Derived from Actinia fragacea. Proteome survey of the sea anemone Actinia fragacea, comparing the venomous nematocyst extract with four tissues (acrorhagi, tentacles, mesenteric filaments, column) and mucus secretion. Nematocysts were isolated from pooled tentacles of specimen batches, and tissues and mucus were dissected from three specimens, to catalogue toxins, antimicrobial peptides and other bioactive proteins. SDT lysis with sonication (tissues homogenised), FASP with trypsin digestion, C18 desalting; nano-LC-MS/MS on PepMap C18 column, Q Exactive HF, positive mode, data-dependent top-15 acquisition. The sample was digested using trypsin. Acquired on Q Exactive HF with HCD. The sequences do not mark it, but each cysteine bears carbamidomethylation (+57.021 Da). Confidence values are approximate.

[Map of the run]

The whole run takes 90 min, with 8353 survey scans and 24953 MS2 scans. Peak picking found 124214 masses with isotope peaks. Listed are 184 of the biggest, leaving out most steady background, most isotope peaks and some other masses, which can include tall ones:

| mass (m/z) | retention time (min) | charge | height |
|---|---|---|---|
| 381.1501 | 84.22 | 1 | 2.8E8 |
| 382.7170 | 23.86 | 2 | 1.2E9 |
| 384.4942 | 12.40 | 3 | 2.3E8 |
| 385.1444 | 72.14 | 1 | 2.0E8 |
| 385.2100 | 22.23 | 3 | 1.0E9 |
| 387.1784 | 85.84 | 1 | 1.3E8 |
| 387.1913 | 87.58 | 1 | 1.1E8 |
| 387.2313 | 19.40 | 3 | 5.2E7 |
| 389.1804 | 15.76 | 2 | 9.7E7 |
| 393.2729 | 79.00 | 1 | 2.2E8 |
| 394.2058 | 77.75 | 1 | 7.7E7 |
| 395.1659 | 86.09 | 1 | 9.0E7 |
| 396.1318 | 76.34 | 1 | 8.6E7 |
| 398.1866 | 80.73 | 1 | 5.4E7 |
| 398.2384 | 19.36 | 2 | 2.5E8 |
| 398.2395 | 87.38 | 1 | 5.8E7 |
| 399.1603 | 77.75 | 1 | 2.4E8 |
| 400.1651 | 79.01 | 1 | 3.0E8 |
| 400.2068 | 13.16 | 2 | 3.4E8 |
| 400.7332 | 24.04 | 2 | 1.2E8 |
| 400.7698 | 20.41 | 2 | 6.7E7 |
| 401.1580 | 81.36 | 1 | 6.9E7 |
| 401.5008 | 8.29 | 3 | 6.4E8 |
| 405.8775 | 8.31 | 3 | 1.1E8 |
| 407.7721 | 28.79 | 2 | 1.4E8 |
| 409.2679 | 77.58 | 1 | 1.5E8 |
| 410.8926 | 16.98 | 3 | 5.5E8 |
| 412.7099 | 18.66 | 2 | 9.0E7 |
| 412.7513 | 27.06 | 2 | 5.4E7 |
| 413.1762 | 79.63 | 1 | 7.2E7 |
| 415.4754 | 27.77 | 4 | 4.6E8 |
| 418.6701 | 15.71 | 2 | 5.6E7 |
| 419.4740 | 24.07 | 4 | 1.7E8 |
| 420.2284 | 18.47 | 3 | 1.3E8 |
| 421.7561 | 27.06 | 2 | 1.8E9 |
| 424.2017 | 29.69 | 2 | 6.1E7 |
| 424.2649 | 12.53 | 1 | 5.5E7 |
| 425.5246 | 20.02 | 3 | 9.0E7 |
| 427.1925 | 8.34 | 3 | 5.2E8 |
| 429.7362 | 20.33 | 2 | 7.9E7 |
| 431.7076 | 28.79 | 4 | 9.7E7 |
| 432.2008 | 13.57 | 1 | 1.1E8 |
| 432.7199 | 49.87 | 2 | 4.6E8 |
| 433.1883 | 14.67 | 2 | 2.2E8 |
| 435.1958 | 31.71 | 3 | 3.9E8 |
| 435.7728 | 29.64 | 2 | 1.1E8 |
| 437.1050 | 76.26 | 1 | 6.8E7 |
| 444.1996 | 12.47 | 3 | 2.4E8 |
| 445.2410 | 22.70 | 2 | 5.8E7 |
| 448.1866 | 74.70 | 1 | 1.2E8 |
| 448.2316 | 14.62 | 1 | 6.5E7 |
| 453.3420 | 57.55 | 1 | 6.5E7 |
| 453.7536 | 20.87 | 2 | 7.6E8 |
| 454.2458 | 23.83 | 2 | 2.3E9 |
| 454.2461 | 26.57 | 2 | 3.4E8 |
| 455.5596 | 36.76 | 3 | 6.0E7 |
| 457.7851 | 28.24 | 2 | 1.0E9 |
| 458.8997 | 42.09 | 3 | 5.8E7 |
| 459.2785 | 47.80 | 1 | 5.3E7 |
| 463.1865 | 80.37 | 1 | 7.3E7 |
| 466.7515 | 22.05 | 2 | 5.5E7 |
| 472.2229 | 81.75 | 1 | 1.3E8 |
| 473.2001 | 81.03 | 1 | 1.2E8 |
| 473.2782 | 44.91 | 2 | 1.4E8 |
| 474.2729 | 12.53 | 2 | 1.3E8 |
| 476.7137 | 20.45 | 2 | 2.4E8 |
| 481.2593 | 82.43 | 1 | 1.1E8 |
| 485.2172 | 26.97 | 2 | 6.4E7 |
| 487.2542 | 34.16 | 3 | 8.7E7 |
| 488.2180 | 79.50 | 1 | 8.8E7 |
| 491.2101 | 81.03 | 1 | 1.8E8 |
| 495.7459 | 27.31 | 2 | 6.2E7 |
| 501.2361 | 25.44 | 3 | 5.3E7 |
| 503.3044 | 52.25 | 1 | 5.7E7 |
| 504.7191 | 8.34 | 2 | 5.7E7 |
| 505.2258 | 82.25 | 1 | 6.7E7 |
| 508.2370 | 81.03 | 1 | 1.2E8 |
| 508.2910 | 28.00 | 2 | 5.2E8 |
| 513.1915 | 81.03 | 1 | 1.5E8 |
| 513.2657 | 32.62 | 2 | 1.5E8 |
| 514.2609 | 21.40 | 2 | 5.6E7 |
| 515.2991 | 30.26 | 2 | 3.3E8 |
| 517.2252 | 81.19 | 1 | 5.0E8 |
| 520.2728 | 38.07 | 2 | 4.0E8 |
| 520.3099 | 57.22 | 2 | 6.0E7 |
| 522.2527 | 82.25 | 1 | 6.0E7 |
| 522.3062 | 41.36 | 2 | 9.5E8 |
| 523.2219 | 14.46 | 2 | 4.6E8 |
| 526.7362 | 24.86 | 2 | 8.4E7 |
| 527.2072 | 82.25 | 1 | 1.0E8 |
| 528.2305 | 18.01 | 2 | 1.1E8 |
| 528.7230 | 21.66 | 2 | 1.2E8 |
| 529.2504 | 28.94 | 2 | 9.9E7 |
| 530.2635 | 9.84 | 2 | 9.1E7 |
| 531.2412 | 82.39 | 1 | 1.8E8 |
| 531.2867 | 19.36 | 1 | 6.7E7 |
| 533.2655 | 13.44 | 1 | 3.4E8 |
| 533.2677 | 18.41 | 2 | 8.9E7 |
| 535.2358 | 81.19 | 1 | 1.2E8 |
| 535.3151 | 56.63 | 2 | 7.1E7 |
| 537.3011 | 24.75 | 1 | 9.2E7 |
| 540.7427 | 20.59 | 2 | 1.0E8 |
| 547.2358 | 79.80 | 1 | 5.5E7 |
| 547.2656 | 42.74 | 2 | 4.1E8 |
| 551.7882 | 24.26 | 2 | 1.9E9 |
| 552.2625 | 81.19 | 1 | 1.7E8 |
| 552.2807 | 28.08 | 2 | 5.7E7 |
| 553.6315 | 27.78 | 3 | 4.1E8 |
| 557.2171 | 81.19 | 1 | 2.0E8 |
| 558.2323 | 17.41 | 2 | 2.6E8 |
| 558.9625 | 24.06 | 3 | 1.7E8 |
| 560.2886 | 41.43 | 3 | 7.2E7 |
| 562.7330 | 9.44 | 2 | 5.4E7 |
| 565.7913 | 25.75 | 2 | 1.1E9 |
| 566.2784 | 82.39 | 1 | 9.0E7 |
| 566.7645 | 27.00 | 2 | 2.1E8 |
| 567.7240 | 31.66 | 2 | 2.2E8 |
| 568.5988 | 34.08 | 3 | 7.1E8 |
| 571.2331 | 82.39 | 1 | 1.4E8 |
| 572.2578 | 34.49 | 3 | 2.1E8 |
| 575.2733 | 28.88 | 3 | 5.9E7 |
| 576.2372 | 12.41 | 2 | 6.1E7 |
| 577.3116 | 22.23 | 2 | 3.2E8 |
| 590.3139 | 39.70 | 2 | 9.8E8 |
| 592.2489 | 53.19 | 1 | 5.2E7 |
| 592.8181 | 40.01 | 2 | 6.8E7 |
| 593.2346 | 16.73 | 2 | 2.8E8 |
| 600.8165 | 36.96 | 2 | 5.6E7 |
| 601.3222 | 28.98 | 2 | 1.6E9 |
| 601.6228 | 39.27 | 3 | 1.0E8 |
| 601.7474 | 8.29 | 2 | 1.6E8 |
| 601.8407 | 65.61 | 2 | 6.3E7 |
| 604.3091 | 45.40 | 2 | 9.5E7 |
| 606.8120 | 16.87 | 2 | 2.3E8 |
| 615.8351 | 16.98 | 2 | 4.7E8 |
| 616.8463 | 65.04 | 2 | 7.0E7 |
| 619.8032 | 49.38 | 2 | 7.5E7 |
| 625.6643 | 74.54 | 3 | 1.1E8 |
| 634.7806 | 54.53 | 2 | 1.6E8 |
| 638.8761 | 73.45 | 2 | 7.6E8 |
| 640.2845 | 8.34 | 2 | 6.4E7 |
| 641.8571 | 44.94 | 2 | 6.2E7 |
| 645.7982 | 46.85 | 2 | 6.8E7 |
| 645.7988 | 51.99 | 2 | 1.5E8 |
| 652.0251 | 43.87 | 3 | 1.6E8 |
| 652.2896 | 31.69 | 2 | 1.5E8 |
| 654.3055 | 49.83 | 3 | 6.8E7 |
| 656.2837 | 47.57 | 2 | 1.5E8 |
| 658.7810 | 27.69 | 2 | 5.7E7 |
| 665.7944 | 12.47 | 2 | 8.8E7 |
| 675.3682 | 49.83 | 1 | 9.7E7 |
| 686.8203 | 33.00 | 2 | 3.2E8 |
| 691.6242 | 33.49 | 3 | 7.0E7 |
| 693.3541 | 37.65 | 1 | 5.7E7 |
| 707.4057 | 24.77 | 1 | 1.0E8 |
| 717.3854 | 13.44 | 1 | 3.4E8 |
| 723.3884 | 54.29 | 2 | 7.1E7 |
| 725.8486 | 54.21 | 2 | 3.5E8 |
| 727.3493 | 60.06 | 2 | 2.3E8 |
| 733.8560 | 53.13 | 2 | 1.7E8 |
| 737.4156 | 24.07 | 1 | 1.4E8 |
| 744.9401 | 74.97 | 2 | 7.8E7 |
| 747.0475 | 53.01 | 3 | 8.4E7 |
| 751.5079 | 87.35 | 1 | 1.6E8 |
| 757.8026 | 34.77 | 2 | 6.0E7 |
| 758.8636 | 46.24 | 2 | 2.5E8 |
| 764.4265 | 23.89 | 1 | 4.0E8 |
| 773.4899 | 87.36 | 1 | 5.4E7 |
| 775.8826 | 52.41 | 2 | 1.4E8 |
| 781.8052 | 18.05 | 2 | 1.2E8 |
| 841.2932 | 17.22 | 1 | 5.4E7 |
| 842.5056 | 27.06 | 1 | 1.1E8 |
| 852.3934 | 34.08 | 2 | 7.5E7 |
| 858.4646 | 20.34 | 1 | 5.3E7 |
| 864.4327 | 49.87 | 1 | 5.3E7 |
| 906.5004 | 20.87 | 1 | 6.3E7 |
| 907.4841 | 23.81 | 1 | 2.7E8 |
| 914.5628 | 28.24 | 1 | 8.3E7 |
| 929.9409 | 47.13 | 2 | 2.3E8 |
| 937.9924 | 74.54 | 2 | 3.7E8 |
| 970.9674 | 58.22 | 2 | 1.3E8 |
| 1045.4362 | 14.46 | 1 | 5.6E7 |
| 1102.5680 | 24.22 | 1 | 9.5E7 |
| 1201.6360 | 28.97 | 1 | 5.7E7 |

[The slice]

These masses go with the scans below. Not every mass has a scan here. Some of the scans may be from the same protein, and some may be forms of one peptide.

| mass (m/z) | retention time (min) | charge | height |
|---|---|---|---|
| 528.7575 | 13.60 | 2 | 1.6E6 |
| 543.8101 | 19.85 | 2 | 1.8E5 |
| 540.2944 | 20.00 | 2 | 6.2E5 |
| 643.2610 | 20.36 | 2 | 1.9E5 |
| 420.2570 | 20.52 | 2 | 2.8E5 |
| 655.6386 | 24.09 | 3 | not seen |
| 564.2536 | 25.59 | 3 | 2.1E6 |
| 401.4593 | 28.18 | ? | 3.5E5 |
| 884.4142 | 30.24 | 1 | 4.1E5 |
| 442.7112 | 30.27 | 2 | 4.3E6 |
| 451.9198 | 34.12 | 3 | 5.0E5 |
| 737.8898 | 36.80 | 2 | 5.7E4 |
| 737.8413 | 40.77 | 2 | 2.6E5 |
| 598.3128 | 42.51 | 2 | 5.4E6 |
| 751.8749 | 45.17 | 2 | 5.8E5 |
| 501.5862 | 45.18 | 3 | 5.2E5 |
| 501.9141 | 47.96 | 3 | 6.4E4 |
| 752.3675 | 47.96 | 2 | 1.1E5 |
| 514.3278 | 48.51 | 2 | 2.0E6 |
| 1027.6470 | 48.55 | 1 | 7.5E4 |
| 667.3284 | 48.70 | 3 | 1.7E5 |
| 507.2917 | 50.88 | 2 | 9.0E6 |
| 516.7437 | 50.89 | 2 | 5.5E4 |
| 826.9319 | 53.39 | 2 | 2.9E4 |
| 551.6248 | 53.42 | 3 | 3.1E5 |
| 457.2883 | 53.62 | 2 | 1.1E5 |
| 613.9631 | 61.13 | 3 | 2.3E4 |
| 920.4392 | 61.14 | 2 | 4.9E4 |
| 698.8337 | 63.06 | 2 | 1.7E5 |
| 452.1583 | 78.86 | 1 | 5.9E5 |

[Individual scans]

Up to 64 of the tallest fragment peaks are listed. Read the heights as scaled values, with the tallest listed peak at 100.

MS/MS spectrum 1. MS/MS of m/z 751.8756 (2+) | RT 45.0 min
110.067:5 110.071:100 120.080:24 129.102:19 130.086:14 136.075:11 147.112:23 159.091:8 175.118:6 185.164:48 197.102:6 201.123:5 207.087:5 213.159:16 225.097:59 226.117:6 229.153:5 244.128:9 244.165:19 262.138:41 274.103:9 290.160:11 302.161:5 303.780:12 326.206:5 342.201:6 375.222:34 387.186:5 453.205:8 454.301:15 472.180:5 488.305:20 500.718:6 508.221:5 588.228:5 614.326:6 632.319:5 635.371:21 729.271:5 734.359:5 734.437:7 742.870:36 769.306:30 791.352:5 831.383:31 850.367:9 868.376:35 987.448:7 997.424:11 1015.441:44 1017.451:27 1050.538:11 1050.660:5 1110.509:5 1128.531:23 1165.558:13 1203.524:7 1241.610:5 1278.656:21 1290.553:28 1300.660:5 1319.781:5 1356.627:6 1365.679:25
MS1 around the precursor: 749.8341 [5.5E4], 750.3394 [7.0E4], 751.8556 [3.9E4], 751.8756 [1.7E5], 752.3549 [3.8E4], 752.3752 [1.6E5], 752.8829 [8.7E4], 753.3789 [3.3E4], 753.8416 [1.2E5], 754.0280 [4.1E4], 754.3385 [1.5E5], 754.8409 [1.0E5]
Proposed peptides:
1) HSLDSNDVFILDK: 99%
From: Gelsolin-like protein 1 (LOC116300248, A0A6P8IA26, Actinia tenebrosa)
Marked peaks: 110.071 = H immonium, 120.080 = F immonium, 129.102 = y1-H2O, 130.086 = y1-NH3, 147.112 = y1, 197.102 = a2, 201.123 = internal SL, 207.087 = b2-H2O, 225.097 = b2, 244.128 = y2-H2O, 262.138 = y2, 342.201 = internal ILD, 375.222 = y3, 453.205 = b4, 488.305 = y4, 508.221 = b9^2, 635.371 = y5, 734.437 = y6, 742.870 = prec-H2O^2, 769.306 = b7, 850.367 = b8-H2O, 868.376 = b8, 987.448 = a9, 997.424 = b9-H2O, 1015.441 = b9, 1050.538 = y9, 1110.509 = b10-H2O, 1128.531 = b10, 1165.558 = y10, 1241.610 = b11, 1278.656 = y11, 1356.627 = b12, 1365.679 = y12

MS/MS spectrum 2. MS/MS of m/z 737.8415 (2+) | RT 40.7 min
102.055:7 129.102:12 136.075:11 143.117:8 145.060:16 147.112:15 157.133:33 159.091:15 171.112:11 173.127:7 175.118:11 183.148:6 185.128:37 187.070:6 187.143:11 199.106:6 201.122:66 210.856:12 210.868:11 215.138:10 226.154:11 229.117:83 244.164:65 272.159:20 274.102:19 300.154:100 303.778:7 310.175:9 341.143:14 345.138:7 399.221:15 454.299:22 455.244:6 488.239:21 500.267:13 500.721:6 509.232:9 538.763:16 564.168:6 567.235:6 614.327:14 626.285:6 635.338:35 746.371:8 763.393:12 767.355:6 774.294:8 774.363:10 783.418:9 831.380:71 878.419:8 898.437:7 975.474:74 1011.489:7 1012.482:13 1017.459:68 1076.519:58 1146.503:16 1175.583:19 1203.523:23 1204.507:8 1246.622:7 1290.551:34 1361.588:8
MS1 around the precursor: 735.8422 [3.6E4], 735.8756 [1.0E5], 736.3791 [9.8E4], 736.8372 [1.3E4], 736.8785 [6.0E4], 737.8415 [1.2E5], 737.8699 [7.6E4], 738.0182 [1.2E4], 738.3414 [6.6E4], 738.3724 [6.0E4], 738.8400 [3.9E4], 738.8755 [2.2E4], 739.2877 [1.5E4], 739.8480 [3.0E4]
Proposed peptides:
1) LASGEWGCCPLPK: 99%
From: Progranulin-like (LOC116298313, A0A6P8IC93, Actinia tenebrosa)
Marked peaks: 102.055 = E immonium, 129.102 = y1-H2O, 147.112 = y1, 157.133 = a2, 159.091 = W immonium, 185.128 = b2, 226.154 = y2-H2O, 244.164 = y2, 272.159 = b3, 274.102 = internal SGE, 345.138 = internal ASGE, 454.299 = y4, 500.721 = y8-NH3^2, 509.232 = y8^2, 564.168 = internal WGCC, 614.327 = y5, 626.285 = b6-H2O, 774.363 = y6, 831.380 = y7, 1017.459 = y8, 1146.503 = y9, 1203.523 = y10, 1290.551 = y11, 1361.588 = y12

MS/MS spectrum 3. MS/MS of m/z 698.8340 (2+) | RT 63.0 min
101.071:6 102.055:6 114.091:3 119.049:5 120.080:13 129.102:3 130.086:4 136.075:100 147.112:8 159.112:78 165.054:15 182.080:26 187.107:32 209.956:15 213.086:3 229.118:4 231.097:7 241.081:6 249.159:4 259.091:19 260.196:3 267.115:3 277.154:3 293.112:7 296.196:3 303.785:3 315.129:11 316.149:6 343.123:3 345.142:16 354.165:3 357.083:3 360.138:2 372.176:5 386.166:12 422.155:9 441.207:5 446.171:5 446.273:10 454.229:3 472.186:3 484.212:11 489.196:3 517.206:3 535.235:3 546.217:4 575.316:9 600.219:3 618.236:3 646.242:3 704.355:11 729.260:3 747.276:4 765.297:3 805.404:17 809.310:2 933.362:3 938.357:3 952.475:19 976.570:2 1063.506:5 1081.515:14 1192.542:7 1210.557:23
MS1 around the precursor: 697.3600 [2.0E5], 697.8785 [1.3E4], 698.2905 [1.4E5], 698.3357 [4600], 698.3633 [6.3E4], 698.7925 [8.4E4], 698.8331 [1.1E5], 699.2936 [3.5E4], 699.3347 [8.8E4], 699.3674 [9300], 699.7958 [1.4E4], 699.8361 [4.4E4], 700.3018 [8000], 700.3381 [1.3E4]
Proposed peptides:
1) SVEEFTEEWLK: 99%
From: Glia maturation factor gamma-like (LOC116299932, A0A6P8IEQ3, Actinia tenebrosa)
Marked peaks: 102.055 = E immonium, 120.080 = F immonium, 129.102 = y1-H2O, 130.086 = y1-NH3, 147.112 = y1, 159.112 = a2, 187.107 = b2, 213.086 = internal TE-H2O, 229.118 = internal VE, 231.097 = internal TE, 241.081 = internal EE-H2O, 259.091 = internal EE, 260.196 = y2, 316.149 = b3, 360.138 = internal TEE, 446.273 = y3, 546.217 = internal TEEW, 575.316 = y4, 704.355 = y5, 805.404 = y6, 952.475 = y7, 1063.506 = y8-H2O, 1081.515 = y8, 1192.542 = y9-H2O, 1210.557 = y9

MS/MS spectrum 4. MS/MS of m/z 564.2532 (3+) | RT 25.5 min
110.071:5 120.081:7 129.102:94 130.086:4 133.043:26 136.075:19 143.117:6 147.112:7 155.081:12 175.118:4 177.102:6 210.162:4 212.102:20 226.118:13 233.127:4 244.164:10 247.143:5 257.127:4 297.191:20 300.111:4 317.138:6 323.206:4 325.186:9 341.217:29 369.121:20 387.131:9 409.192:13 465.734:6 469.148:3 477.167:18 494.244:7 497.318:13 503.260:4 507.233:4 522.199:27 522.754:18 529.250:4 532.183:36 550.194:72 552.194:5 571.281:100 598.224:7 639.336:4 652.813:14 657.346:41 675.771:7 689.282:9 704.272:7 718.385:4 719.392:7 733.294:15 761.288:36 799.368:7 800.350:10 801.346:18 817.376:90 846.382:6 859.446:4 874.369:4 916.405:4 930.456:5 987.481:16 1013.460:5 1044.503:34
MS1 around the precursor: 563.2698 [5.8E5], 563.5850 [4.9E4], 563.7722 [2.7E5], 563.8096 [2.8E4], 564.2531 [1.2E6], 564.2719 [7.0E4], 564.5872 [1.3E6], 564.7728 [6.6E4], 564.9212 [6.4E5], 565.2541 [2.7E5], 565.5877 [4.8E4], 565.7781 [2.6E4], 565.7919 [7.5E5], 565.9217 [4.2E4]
Proposed peptides: unassigned

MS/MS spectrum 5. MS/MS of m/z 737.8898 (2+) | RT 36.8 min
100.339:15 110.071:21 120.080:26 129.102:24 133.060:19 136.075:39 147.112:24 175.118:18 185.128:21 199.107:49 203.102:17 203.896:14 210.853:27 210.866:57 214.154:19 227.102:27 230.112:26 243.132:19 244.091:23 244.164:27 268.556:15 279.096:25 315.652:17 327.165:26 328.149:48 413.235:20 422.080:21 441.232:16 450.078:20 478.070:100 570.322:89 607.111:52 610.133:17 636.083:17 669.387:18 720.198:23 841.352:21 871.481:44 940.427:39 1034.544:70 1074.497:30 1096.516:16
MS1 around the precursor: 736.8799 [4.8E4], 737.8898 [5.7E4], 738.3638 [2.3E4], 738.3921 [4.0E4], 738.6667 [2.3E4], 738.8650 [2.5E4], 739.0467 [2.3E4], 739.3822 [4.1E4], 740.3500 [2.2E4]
Proposed peptides:
1) TPEIYTTVPTQPK: 99%
From: Uncharacterized protein LOC116308732 (LOC116308732, A0A6P8J5S4, Actinia tenebrosa)
Marked peaks: 129.102 = y1-H2O, 136.075 = Y immonium, 147.112 = y1, 199.107 = b2, 244.164 = y2, 327.165 = internal PTQ, 328.149 = b3, 413.235 = a4, 441.232 = b4, 570.322 = y5, 669.387 = y6, 871.481 = y8, 1034.544 = y9

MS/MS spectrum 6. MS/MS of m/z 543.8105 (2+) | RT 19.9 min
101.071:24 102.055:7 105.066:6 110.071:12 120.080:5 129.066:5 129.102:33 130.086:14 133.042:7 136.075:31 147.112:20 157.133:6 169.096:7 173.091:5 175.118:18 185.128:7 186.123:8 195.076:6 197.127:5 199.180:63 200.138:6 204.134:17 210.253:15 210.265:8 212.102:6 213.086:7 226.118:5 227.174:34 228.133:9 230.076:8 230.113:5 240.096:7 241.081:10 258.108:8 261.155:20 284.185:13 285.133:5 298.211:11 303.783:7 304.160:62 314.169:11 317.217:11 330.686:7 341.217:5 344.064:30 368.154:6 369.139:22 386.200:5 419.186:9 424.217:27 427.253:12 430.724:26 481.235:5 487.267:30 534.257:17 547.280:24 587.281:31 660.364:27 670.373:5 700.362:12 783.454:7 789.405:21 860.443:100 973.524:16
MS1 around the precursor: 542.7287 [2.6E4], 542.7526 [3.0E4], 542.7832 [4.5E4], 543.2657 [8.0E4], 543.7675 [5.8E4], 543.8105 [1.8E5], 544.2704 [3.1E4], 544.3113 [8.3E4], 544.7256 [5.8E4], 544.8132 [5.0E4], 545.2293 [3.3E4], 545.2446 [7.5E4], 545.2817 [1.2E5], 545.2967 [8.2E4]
Proposed peptides:
1) ILAEIKDER: 99%
From: Uncharacterized protein LOC116298089 (LOC116298089, A0A6P8I3D3, Actinia tenebrosa)
Marked peaks: 102.055 = E immonium, 157.133 = internal LA-CO, 175.118 = y1, 185.128 = internal LA, 199.180 = a2, 227.174 = b2, 298.211 = b3, 304.160 = y2, 314.169 = internal LAE, 330.686 = y5^2, 386.200 = y6-H2O^2, 419.186 = y3, 427.253 = b4, 430.724 = y7^2, 487.267 = y8^2, 547.280 = y4, 660.364 = y5, 783.454 = b7, 789.405 = y6, 860.443 = y7, 973.524 = y8

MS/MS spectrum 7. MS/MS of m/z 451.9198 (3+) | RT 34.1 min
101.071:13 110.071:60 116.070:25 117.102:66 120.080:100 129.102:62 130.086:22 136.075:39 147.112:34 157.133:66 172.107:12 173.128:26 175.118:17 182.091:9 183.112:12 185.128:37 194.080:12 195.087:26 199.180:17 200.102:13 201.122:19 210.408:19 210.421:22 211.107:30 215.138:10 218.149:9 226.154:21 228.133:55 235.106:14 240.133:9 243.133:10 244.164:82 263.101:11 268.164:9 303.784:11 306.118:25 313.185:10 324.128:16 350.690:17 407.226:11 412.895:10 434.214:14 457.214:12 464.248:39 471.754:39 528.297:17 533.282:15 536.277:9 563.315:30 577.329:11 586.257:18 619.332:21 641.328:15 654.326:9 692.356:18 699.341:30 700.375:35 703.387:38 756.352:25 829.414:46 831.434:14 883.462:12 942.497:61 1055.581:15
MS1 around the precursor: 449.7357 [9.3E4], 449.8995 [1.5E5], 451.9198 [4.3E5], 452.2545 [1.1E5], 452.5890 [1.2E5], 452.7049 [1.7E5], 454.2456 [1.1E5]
Proposed peptides:
1) VQAILEHVGYPK: 99%
From: Endothelin-converting enzyme 1-like (LOC116291405, A0A6P8HDF4, Actinia tenebrosa)
Marked peaks: 101.071 = Q immonium, 110.071 = H immonium, 129.102 = y1-H2O, 130.086 = y1-NH3, 136.075 = Y immonium, 147.112 = y1, 157.133 = internal AI-CO, 172.107 = internal QA-CO, 185.128 = internal AI, 200.102 = internal QA, 211.107 = b2-NH3, 215.138 = internal LE-CO, 226.154 = y2-H2O, 228.133 = b2, 243.133 = internal LE, 244.164 = y2, 313.185 = internal QAI, 350.690 = y6^2, 407.226 = y3, 457.214 = internal HVGY, 464.248 = y4, 471.754 = y8^2, 528.297 = y9^2, 563.315 = y5, 619.332 = y11-NH3^2, 700.375 = y6, 829.414 = y7, 942.497 = y8, 1055.581 = y9

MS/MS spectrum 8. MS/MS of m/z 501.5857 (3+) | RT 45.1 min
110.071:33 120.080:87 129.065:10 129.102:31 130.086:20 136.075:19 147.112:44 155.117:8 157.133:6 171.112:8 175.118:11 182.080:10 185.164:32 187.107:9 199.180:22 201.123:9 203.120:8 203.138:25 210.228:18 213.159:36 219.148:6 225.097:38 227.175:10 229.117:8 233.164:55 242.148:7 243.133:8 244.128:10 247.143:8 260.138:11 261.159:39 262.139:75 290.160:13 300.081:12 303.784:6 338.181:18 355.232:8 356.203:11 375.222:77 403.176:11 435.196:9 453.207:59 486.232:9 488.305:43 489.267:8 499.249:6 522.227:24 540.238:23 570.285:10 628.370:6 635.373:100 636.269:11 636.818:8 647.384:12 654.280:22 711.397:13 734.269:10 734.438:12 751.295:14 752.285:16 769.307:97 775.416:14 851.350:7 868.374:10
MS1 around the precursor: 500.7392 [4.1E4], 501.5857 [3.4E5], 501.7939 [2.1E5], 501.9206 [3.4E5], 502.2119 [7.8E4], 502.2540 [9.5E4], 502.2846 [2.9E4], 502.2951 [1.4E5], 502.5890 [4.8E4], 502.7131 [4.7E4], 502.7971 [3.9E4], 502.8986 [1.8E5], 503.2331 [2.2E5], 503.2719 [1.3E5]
Same neutral mass as scan 1, at another charge and at about the same time. Recurring here: scan 1's b7, b8, y1, y2, y3, y4, y5 and y6.
Proposed peptides:
1) HSLDSNDVFILDK: 99%
From: Gelsolin-like protein 1 (LOC116300248, A0A6P8IA26, Actinia tenebrosa)
Marked peaks: 110.071 = H immonium, 120.080 = F immonium, 129.102 = y1-H2O, 130.086 = y1-NH3, 147.112 = y1, 199.180 = internal IL-CO, 201.123 = internal SL, 219.148 = internal VF-CO, 225.097 = b2, 227.175 = internal IL, 229.117 = internal LD, 233.164 = internal FI-CO, 244.128 = y2-H2O, 247.143 = internal VF, 261.159 = internal FI, 262.139 = y2, 338.181 = b3, 375.222 = y3, 435.196 = b4-H2O, 453.207 = b4, 488.305 = y4, 489.267 = internal FILD, 522.227 = b5-H2O, 540.238 = b5, 635.373 = y5, 636.269 = b6-H2O, 654.280 = b6, 734.438 = y6, 751.295 = b7-H2O, 752.285 = b7-NH3, 769.307 = b7, 851.350 = b8-NH3, 868.374 = b8

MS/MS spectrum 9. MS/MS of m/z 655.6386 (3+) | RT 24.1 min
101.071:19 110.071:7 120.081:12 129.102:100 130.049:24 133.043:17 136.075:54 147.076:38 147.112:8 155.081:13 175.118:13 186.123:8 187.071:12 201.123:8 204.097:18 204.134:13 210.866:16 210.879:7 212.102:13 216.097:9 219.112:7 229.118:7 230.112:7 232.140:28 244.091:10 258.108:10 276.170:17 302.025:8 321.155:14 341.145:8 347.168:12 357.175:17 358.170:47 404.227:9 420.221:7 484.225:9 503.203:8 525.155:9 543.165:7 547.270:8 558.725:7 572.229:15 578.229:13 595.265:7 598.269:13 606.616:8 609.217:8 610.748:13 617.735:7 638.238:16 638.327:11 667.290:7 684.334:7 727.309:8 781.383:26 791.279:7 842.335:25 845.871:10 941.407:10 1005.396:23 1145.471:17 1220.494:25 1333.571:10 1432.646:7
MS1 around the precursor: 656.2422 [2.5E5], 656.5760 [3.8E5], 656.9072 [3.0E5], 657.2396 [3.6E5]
Proposed peptides:
1) FKQEVLSQYDENHDGR: 99%
From: Calbindin-32-like isoform X1 (LOC116306424, A0A6P8J2P9, Actinia tenebrosa)
Marked peaks: 101.071 = Q immonium, 110.071 = H immonium, 120.081 = F immonium, 136.075 = Y immonium, 175.118 = y1, 232.140 = y2, 276.170 = b2, 347.168 = y3, 357.175 = internal QEV, 404.227 = b3, 484.225 = y4, 503.203 = y8^2, 558.725 = y9-NH3^2, 598.269 = y5, 606.616 = y15^3, 610.748 = y10^2, 667.290 = y11^2, 684.334 = b11^2, 727.309 = y6, 842.335 = y7, 1005.396 = y8, 1220.494 = y10, 1333.571 = y11, 1432.646 = y12

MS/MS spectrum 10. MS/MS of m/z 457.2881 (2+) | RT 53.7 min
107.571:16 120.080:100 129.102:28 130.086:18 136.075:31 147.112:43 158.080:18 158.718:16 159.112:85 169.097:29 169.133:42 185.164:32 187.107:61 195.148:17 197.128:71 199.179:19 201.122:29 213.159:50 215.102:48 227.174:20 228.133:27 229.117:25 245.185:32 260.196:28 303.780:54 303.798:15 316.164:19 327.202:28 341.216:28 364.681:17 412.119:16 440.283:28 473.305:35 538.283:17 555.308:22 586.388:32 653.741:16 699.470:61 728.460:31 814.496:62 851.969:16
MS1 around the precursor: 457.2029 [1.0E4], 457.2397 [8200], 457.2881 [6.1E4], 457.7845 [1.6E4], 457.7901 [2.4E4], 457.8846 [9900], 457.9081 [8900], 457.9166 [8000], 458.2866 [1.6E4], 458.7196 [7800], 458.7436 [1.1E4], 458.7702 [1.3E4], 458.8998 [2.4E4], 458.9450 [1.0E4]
Proposed peptides:
1) VDILNVIK: 90%
2) VDLNILVK: 10%
From: Endothelin-converting enzyme 1-like (LOC116291405, A0A6P8HDF4, Actinia tenebrosa)
Marked peaks for the leading candidate: 129.102 = y1-H2O, 130.086 = y1-NH3, 147.112 = y1, 187.107 = a2, 215.102 = b2, 260.196 = y2, 327.202 = internal LNV, 341.216 = internal ILN, 440.283 = internal ILNV, 473.305 = y4, 538.283 = b5-NH3, 555.308 = b5, 586.388 = y5, 699.470 = y6, 814.496 = y7

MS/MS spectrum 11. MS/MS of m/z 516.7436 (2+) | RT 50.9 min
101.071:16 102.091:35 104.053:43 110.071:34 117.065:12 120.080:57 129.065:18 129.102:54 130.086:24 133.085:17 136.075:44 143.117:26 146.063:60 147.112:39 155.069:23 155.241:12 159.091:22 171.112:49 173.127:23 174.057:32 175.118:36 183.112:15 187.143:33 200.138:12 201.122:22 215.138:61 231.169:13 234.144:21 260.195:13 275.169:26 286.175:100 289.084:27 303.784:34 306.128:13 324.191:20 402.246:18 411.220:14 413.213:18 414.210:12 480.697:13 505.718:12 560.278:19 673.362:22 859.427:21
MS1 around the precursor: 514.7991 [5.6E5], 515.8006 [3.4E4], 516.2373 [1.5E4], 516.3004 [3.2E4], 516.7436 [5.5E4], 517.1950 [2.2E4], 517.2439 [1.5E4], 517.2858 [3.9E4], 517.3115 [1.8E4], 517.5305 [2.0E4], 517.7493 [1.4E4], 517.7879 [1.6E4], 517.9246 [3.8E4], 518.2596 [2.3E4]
Proposed peptides:
1) [Acetyl]-MDAIFHEK: 99%
From: Ataxin-3 homolog (LOC116299115, A0A6P8I6K7, Actinia tenebrosa)
Marked peaks: 104.053 = M immonium, 110.071 = H immonium, 120.080 = F immonium, 129.102 = y1-H2O, 130.086 = y1-NH3, 146.063 = a1, 147.112 = y1, 174.057 = b1, 289.084 = b2, 413.213 = y3, 560.278 = y4, 673.362 = y5, 859.427 = y7

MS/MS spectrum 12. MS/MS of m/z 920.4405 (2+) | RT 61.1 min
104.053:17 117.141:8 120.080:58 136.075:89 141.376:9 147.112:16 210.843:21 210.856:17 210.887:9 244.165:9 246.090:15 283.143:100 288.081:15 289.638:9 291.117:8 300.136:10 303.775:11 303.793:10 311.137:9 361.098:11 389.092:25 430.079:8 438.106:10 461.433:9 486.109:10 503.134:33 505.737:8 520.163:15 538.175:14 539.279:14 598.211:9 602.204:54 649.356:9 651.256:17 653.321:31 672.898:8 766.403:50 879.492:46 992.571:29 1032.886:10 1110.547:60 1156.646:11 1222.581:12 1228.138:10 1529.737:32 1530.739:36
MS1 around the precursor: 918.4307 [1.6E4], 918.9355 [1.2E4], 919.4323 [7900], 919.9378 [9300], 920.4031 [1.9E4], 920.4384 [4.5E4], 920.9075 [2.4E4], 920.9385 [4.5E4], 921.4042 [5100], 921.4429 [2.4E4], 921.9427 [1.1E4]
Proposed peptides:
1) FYN[Deamidated]GDSYIILNTYQK: 90%
From: Gelsolin-like protein 1 (LOC116300248, A0A6P8IA26, Actinia tenebrosa)
Marked peaks: 120.080 = F immonium, 136.075 = Y immonium, 147.112 = y1, 283.143 = a2, 288.081 = internal N[Deamidated]GD, 311.137 = b2, 539.279 = y4, 598.211 = b5, 653.321 = y5, 766.403 = y6, 879.492 = y7, 992.571 = y8, 1529.737 = y13, 1530.739 = y13 isotope

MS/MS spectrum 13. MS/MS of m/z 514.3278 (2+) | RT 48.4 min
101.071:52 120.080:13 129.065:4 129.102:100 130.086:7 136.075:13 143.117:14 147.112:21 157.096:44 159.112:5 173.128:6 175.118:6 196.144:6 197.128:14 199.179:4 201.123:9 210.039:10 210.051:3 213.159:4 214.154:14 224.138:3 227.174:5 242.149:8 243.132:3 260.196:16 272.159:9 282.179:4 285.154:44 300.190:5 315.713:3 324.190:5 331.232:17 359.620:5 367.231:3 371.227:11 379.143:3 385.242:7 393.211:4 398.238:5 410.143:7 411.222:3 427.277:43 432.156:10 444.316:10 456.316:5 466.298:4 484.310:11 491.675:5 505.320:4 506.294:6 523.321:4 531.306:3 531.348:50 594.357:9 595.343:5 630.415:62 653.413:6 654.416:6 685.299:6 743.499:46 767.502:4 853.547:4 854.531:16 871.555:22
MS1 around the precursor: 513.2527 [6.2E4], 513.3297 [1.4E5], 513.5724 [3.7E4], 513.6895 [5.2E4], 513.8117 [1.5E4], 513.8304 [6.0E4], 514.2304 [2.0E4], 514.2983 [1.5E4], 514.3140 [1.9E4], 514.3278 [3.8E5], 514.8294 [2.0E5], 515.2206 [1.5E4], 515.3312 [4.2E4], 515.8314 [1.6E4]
Proposed peptides:
1) GVQIVSLAIK: 99%
From: Uncharacterized protein LOC116296661 (LOC116296661, A0A6P8I7A6, Actinia tenebrosa)
Marked peaks: 101.071 = Q immonium, 129.102 = a2, 130.086 = y1-NH3, 147.112 = y1, 157.096 = b2, 173.128 = internal SL-CO, 201.123 = internal SL, 213.159 = internal IV, 214.154 = internal QI-CO, 242.149 = internal QI, 260.196 = y2, 272.159 = internal SLA, 282.179 = internal IVS-H2O, 285.154 = b3, 300.190 = internal IVS, 315.713 = y6^2, 331.232 = y3, 371.227 = internal VSLA, 385.242 = internal SLAI, 398.238 = b4, 427.277 = y8-H2O^2, 444.316 = y4, 505.320 = prec-H2O^2, 531.348 = y5, 630.415 = y6, 743.499 = y7, 853.547 = y8-H2O, 854.531 = y8-NH3, 871.555 = y8

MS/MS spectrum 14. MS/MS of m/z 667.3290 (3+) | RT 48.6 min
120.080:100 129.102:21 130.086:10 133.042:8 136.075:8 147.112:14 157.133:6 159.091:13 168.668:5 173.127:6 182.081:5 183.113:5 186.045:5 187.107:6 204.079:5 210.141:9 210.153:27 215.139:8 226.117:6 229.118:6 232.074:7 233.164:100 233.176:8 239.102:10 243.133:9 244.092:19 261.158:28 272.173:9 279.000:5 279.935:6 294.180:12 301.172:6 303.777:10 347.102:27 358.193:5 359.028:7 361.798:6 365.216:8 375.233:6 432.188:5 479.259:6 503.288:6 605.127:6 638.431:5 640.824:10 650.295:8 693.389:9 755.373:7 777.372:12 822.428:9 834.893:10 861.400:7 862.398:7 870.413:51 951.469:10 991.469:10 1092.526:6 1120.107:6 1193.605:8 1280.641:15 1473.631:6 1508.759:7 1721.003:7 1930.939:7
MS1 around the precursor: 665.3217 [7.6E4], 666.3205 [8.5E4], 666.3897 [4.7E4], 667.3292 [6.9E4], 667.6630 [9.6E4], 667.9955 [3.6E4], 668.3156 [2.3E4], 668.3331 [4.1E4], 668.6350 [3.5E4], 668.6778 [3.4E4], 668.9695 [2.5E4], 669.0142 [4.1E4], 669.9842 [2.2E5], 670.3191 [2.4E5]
Proposed peptides:
1) FIACDISNKEELTNAFK: 99%
From: 15-hydroxyprostaglandin dehydrogenase [NAD(+)] (LOC116289813, A0A6P8H836, Actinia tenebrosa)
Marked peaks: 120.080 = F immonium, 129.102 = y1-H2O, 130.086 = y1-NH3, 133.042 = C(cam) immonium, 147.112 = y1, 183.113 = y3^2, 204.079 = internal AC-CO, 215.139 = internal LT, 229.118 = internal DI, 232.074 = internal AC, 233.164 = a2, 243.133 = internal EL, 261.158 = b2, 294.180 = y2, 347.102 = internal ACD, 365.216 = y3, 479.259 = y4, 640.824 = y11^2, 693.389 = y6, 822.428 = y7, 834.893 = y14^2, 861.400 = y15-H2O^2, 870.413 = y15^2, 951.469 = y8, 1193.605 = y10, 1280.641 = y11, 1508.759 = y13

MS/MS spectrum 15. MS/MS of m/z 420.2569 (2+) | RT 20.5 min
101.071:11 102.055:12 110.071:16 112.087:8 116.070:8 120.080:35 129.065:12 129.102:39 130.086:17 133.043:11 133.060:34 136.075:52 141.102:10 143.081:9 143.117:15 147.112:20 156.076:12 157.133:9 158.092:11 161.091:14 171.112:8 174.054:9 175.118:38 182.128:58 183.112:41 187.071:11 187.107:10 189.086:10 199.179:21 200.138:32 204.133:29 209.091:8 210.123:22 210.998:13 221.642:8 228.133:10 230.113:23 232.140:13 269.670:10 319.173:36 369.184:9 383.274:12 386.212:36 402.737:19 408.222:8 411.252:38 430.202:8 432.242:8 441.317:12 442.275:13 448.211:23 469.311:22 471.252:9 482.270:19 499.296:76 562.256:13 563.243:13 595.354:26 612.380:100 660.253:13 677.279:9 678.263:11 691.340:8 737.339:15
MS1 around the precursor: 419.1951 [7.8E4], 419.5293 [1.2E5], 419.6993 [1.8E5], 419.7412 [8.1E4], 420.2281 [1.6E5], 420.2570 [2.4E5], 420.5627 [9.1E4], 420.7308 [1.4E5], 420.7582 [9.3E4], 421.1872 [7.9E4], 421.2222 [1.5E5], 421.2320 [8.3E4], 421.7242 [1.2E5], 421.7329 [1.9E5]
Proposed peptides:
1) QVLIRPN: 98%
From: 40S ribosomal protein S15a-like (LOC116303416, A0A6P8IRB2, Actinia tenebrosa)
Marked peaks: 101.071 = a1, 112.087 = R-NH3 immonium, 133.060 = y1, 200.138 = a2, 210.123 = b2-H2O, 228.133 = b2, 230.113 = y2, 369.184 = y3-NH3, 383.274 = internal LIR, 386.212 = y3, 411.252 = prec-H2O^2, 482.270 = y4-NH3, 499.296 = y4, 595.354 = y5-NH3, 612.380 = y5

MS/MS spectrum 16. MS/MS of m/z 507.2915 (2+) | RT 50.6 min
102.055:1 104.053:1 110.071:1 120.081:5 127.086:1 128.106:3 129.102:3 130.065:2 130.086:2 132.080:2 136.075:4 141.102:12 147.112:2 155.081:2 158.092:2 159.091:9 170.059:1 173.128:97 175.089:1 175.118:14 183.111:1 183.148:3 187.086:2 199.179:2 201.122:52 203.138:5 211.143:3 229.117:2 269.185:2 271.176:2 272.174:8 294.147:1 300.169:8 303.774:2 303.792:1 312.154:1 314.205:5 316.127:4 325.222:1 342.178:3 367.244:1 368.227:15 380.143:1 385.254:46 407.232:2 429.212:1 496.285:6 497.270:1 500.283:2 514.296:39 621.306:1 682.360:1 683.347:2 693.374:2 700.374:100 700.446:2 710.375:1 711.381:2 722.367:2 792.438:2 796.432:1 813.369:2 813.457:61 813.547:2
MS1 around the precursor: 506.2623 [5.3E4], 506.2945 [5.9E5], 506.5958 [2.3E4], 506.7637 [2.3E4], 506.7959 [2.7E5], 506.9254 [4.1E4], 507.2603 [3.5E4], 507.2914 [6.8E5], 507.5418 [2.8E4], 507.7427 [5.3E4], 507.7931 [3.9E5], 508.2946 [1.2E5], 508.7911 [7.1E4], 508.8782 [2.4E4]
Proposed peptides:
1) TVIEPWLR: 20%
2) TVIEWPLR: 15%
From: Uncharacterized protein LOC116305923 (LOC116305923, A0A6P8J260, Actinia tenebrosa), if the peptide is right
Marked peaks for the leading candidate: 102.055 = E immonium, 158.092 = y1-NH3, 159.091 = W immonium, 173.128 = a2, 175.118 = y1, 183.111 = b2-H2O, 201.122 = b2, 271.176 = y2-NH3, 272.174 = internal WL-CO, 300.169 = internal WL, 314.205 = b3, 342.178 = y5-NH3^2, 407.232 = y6^2, 682.360 = y5-H2O, 683.347 = y5-NH3, 700.374 = y5, 796.432 = y6-NH3, 813.457 = y6

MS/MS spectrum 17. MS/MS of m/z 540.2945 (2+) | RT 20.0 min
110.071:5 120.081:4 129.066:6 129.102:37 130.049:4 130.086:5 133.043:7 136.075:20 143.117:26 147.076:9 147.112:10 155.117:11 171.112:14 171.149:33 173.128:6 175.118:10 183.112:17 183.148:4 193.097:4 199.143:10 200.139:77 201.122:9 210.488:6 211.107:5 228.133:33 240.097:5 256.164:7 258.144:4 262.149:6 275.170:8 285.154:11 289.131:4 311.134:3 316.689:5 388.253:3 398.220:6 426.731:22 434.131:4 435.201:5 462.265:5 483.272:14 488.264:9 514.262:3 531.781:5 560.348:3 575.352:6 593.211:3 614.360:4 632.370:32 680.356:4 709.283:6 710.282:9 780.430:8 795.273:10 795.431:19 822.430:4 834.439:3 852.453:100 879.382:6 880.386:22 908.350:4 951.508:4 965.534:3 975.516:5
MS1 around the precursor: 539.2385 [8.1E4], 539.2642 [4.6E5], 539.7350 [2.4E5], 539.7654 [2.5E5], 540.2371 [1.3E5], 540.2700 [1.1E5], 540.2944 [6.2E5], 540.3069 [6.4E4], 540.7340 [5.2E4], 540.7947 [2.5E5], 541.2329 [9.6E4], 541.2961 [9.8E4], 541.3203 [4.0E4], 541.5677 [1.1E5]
Proposed peptides: unknown

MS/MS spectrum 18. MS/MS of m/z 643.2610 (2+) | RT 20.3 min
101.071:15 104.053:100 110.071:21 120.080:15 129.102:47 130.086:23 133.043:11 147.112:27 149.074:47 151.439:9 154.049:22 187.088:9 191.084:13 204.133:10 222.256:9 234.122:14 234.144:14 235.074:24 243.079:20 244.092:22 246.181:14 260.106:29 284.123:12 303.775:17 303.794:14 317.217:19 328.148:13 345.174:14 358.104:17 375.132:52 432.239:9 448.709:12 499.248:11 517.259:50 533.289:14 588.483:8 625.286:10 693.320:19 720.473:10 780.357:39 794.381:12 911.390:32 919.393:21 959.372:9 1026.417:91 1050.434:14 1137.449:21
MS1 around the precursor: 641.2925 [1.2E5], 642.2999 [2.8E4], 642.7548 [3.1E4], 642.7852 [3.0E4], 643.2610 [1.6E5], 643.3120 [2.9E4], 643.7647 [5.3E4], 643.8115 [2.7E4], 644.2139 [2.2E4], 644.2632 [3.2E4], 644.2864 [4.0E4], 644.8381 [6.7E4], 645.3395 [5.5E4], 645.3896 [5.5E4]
Proposed peptides:
1) MQDMSCTDAVK: 99%
From: Proteasome subunit alpha type (LOC116300544, A0A6P8IEI2, Actinia tenebrosa)
Marked peaks: 101.071 = Q immonium, 104.053 = M immonium, 129.102 = y1-H2O, 130.086 = y1-NH3, 133.043 = C(cam) immonium, 147.112 = y1, 243.079 = b2-NH3, 244.092 = internal QD, 246.181 = y2, 260.106 = b2, 317.217 = y3, 358.104 = b3-NH3, 375.132 = b3, 432.239 = y4, 533.289 = y5, 693.320 = y6, 780.357 = y7, 911.390 = y8, 1026.417 = y9, 1137.449 = y10-NH3

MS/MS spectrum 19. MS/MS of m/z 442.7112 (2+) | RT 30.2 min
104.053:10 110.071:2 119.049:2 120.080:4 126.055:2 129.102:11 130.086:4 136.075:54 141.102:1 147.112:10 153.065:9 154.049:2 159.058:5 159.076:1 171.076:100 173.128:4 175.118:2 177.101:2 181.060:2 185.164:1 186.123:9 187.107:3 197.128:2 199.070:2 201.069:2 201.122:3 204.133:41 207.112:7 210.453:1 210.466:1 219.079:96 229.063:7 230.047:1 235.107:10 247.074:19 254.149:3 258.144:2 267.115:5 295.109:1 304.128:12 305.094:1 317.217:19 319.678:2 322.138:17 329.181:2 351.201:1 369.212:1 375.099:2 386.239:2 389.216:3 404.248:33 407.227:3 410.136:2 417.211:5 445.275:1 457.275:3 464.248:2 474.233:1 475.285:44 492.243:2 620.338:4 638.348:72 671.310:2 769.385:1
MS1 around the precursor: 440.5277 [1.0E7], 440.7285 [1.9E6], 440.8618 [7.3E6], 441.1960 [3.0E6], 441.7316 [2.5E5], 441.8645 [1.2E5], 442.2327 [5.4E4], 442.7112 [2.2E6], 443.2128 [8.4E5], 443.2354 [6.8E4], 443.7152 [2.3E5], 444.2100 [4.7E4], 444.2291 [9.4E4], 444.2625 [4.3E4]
Proposed peptides:
1) DMYASLGK: 99%
From: Myosin regulatory light polypeptide 9-like (LOC116302469, A0A6P8ILE7, Actinia tenebrosa)
Marked peaks: 104.053 = M immonium, 129.102 = y1-H2O, 130.086 = y1-NH3, 136.075 = Y immonium, 147.112 = y1, 159.076 = internal AS, 173.128 = internal SL-CO, 186.123 = y2-H2O, 187.107 = y2-NH3, 201.122 = internal SL, 204.133 = y2, 207.112 = internal YA-CO, 219.079 = a2, 229.063 = b2-H2O, 235.107 = internal YA, 247.074 = b2, 258.144 = internal SLG, 267.115 = internal MY-CO, 295.109 = internal MY, 304.128 = internal YAS-H2O, 317.217 = y3, 319.678 = y6^2, 322.138 = internal YAS, 329.181 = internal ASLG, 386.239 = y4-H2O, 404.248 = y4, 410.136 = b3, 457.275 = y5-H2O, 475.285 = y5, 620.338 = y6-H2O, 638.348 = y6, 769.385 = y7

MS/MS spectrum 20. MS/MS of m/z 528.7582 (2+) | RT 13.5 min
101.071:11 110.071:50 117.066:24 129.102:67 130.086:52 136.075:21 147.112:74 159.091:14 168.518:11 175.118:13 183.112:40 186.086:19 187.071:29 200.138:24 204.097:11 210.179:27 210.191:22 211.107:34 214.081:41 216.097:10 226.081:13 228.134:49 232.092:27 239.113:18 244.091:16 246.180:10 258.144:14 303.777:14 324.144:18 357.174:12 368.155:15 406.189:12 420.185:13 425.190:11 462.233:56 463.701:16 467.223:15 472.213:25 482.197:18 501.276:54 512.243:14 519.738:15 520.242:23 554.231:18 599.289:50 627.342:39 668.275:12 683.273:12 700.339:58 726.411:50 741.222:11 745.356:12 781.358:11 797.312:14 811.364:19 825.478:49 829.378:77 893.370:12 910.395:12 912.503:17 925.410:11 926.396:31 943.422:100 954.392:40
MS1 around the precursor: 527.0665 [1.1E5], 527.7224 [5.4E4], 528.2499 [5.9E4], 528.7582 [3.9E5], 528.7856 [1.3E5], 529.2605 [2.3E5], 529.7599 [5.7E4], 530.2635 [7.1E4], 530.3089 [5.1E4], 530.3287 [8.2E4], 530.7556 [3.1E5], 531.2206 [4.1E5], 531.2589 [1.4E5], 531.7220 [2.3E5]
Proposed peptides:
1) LNETHWEK: 99%
From: Uncharacterized protein LOC116296661 (LOC116296661, A0A6P8I7A6, Actinia tenebrosa)
Marked peaks: 110.071 = H immonium, 129.102 = y1-H2O, 130.086 = y1-NH3, 147.112 = y1, 159.091 = W immonium, 200.138 = a2, 211.107 = b2-NH3, 216.097 = internal NE-CO, 226.081 = internal NE-H2O, 228.134 = b2, 239.113 = internal TH, 244.091 = internal NE, 258.144 = y2-H2O, 324.144 = internal HW, 357.174 = b3, 368.155 = internal ETH, 406.189 = y6-H2O^2, 425.190 = internal THW, 462.233 = y3, 463.701 = y7-NH3^2, 472.213 = y7^2, 482.197 = internal NETH, 520.242 = prec-NH3^2, 554.231 = internal ETHW, 599.289 = y4, 700.339 = y5, 781.358 = b6, 811.364 = y6-H2O, 829.378 = y6, 893.370 = b7-NH3, 910.395 = b7, 925.410 = y7-H2O, 926.396 = y7-NH3, 943.422 = y7

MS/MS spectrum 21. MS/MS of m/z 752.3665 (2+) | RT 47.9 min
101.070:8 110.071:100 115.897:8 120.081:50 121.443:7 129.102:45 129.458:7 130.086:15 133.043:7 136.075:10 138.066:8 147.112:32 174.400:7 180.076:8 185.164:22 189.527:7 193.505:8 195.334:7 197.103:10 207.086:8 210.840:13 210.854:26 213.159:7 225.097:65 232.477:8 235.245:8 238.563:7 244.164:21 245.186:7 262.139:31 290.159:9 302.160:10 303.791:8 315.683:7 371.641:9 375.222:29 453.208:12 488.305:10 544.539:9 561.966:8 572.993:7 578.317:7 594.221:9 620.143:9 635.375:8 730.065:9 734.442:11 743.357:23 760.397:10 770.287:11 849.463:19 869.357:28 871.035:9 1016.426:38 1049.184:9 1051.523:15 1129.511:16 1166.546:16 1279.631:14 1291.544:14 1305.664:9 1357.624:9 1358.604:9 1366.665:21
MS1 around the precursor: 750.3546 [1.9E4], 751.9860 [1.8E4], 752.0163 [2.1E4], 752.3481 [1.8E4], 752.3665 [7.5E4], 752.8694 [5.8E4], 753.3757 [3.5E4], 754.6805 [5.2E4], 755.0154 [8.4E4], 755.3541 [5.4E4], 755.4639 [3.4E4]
Relative to scan 1, this peptide measures about 0.98 Da heavier. Recurring here: that scan's b2, b4, y1, y2, y3, y4, y5 and y6. Moved by the same mass: scan 1's b7 to 770.287, b8 to 869.357, b9 to 1016.426, b10 to 1129.511, b12 to 1357.624.
Proposed peptides:
1) HSLDSN[Deamidated]DVFILDK: 98%
From: Gelsolin-like protein 1 (LOC116300248, A0A6P8IA26, Actinia tenebrosa)
Marked peaks: 110.071 = H immonium, 120.081 = F immonium, 129.102 = y1-H2O, 130.086 = y1-NH3, 147.112 = y1, 197.103 = a2, 207.086 = b2-H2O, 225.097 = b2, 262.139 = y2, 375.222 = y3, 453.208 = b4, 488.305 = y4, 635.375 = y5, 734.442 = y6, 743.357 = prec-H2O^2, 770.287 = b7, 849.463 = y7, 869.357 = b8, 1016.426 = b9, 1051.523 = y9, 1129.511 = b10, 1166.546 = y10, 1279.631 = y11, 1357.624 = b12, 1366.665 = y12

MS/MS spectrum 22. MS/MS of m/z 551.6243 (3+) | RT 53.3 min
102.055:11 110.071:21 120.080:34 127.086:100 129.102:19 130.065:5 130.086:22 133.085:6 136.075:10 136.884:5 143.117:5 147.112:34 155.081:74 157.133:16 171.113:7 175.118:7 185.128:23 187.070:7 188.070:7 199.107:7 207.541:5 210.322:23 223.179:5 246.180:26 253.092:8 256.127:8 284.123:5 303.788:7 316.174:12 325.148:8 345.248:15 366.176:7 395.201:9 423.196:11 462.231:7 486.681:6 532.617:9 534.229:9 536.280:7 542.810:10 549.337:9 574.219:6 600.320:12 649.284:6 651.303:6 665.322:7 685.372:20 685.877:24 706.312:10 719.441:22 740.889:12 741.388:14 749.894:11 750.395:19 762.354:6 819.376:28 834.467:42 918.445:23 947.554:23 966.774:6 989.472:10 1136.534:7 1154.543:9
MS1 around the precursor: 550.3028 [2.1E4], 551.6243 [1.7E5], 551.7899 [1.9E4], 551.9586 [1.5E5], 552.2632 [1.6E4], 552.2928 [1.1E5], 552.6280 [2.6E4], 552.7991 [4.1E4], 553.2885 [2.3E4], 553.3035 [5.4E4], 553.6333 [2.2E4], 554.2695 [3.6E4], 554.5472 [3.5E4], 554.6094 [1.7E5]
Proposed peptides:
1) GPQ[Deamidated]GIDHLDGIGFVVK: 99%
From: Uncharacterized protein LOC116298089 (LOC116298089, A0A6P8I3D3, Actinia tenebrosa)
Marked peaks: 110.071 = H immonium, 120.080 = F immonium, 127.086 = a2, 129.102 = y1-H2O, 130.086 = y1-NH3, 143.117 = internal GI-CO, 147.112 = y1, 155.081 = b2, 171.113 = internal GI, 187.070 = internal Q[Deamidated]G, 246.180 = y2, 253.092 = internal DH, 256.127 = a3, 284.123 = b3, 345.248 = y3, 366.176 = internal IDH, 423.196 = internal GIDH, 532.617 = y15^3, 542.810 = y10^2, 549.337 = y5, 600.320 = y11^2, 685.372 = y13^2, 685.877 = y13^2 isotope, 706.312 = b7, 719.441 = y7, 740.889 = y14-H2O^2, 741.388 = y14-NH3^2, 749.894 = y14^2, 750.395 = y14^2 isotope, 834.467 = y8, 947.554 = y9

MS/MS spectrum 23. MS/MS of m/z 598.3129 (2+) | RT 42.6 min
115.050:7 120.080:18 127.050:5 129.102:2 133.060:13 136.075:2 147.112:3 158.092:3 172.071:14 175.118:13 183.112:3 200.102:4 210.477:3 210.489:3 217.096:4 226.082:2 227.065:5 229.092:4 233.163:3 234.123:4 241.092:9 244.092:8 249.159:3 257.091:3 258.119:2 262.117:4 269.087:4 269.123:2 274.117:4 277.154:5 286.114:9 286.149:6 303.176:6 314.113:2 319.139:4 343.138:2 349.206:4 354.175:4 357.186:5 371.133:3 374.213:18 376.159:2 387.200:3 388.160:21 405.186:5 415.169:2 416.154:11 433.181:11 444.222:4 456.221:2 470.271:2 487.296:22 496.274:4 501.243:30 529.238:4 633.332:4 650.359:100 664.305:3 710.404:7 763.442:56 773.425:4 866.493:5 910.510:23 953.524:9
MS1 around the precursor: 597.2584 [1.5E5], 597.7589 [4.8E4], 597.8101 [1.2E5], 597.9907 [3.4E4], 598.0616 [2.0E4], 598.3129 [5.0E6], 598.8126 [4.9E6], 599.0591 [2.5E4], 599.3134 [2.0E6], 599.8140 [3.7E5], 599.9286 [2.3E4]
Proposed peptides:
1) GGGNFIYLAQR: 99%
From: Uncharacterized protein LOC116296661 (LOC116296661, A0A6P8I7A6, Actinia tenebrosa)
Marked peaks: 115.050 = b2, 120.080 = F immonium, 136.075 = Y immonium, 158.092 = y1-NH3, 172.071 = b3, 175.118 = y1, 200.102 = internal AQ, 229.092 = internal GGN, 234.123 = internal NF-CO, 249.159 = internal IY-CO, 258.119 = a4, 262.117 = internal NF, 269.087 = b4-NH3, 277.154 = internal IY, 286.114 = b4, 286.149 = y2-NH3, 303.176 = y2, 319.139 = internal GNF, 357.186 = y3-NH3, 374.213 = y3, 376.159 = internal GGNF, 405.186 = a5, 415.169 = b5-H2O, 416.154 = b5-NH3, 433.181 = b5, 470.271 = y4-NH3, 487.296 = y4, 529.238 = b6-NH3, 633.332 = y5-NH3, 650.359 = y5, 763.442 = y6, 910.510 = y7
Apparently also in the isolation window: DQSGVTLFTTK [z=2] - 147.112 = y1, 244.092 = b2, 349.206 = y3, 496.274 = y4, 710.404 = y6, 866.493 = y8, 953.524 = y9

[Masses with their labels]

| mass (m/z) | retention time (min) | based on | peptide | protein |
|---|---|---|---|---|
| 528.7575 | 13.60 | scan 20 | LNETHWEK | Uncharacterized protein LOC116296661 (A0A6P8I7A6) |
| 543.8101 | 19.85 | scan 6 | ILAEIKDER | Uncharacterized protein LOC116298089 (A0A6P8I3D3) |
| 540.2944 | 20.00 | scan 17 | unassigned | - |
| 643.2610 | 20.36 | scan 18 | MQDMSCTDAVK | Proteasome subunit alpha type (A0A6P8IEI2) |
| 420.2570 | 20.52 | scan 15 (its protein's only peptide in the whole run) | QVLIRPN | 40S ribosomal protein S15a-like (A0A6P8IRB2) (rests on one peptide) |
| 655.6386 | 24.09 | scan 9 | FKQEVLSQYDENHDGR | Calbindin-32-like isoform X1 (A0A6P8J2P9) |
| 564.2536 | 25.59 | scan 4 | unassigned | - |
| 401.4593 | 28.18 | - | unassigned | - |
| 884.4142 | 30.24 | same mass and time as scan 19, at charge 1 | DMYASLGK | Myosin regulatory light polypeptide 9-like (A0A6P8ILE7) |
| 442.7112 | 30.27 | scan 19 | DMYASLGK | Myosin regulatory light polypeptide 9-like (A0A6P8ILE7) |
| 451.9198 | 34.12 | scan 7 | VQAILEHVGYPK | Endothelin-converting enzyme 1-like (A0A6P8HDF4) |
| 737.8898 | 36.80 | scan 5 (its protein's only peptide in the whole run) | TPEIYTTVPTQPK | Uncharacterized protein LOC116308732 (A0A6P8J5S4) (rests on one peptide) |
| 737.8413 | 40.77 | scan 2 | LASGEWGCCPLPK | Progranulin-like (A0A6P8IC93) |
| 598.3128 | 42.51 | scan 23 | GGGNFIYLAQR | Uncharacterized protein LOC116296661 (A0A6P8I7A6) |
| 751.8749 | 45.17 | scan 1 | HSLDSNDVFILDK | Gelsolin-like protein 1 (A0A6P8IA26) |
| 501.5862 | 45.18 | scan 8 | HSLDSNDVFILDK | Gelsolin-like protein 1 (A0A6P8IA26) |
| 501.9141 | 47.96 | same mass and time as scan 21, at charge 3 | HSLDSN[Deamidated]DVFILDK | Gelsolin-like protein 1 (A0A6P8IA26) |
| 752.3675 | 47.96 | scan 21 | HSLDSN[Deamidated]DVFILDK | Gelsolin-like protein 1 (A0A6P8IA26) |
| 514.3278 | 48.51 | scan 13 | GVQIVSLAIK | Uncharacterized protein LOC116296661 (A0A6P8I7A6) |
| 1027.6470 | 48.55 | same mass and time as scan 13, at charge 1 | GVQIVSLAIK | Uncharacterized protein LOC116296661 (A0A6P8I7A6) |
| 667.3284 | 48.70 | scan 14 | FIACDISNKEELTNAFK | 15-hydroxyprostaglandin dehydrogenase [NAD(+)] (A0A6P8H836) |
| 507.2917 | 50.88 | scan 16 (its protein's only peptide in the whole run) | TVIEPWLR (only a guess) | Uncharacterized protein LOC116305923 (A0A6P8J260), if the peptide is right (rests on one peptide) |
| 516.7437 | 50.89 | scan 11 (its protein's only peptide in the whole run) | [Acetyl]-MDAIFHEK | Ataxin-3 homolog (A0A6P8I6K7) (rests on one peptide) |
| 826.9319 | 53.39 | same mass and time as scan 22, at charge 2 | GPQ[Deamidated]GIDHLDGIGFVVK | Uncharacterized protein LOC116298089 (A0A6P8I3D3) |
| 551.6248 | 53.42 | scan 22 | GPQ[Deamidated]GIDHLDGIGFVVK | Uncharacterized protein LOC116298089 (A0A6P8I3D3) |
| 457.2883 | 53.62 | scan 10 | VDILNVIK | Endothelin-converting enzyme 1-like (A0A6P8HDF4) |
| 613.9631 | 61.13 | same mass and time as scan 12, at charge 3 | FYN[Deamidated]GDSYIILNTYQK | Gelsolin-like protein 1 (A0A6P8IA26) |
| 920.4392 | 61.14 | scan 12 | FYN[Deamidated]GDSYIILNTYQK | Gelsolin-like protein 1 (A0A6P8IA26) |
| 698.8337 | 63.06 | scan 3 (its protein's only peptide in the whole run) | SVEEFTEEWLK | Glia maturation factor gamma-like (A0A6P8IEQ3) (rests on one peptide) |
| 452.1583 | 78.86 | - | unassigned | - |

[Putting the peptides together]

- Scans 1, 8, 12 and 21: 2 peptides of Gelsolin-like protein 1 (LOC116300248, A0A6P8IA26, Actinia tenebrosa). These scans cover residues 70-84 and 190-202 of its 366 residues.
- Scans 6 and 22: 2 peptides of Uncharacterized protein LOC116298089 (LOC116298089, A0A6P8I3D3, Actinia tenebrosa). These scans cover residues 464-479 and 831-839 of its 856 residues.
- Scans 7 and 10: 2 peptides of Endothelin-converting enzyme 1-like (LOC116291405, A0A6P8HDF4, Actinia tenebrosa). These scans cover residues 270-277 and 467-478 of its 740 residues.
- Scans 13, 20 and 23: 3 peptides of Uncharacterized protein LOC116296661 (LOC116296661, A0A6P8I7A6, Actinia tenebrosa). These scans cover residues 11-18, 40-50 and 74-83 of its 104 residues.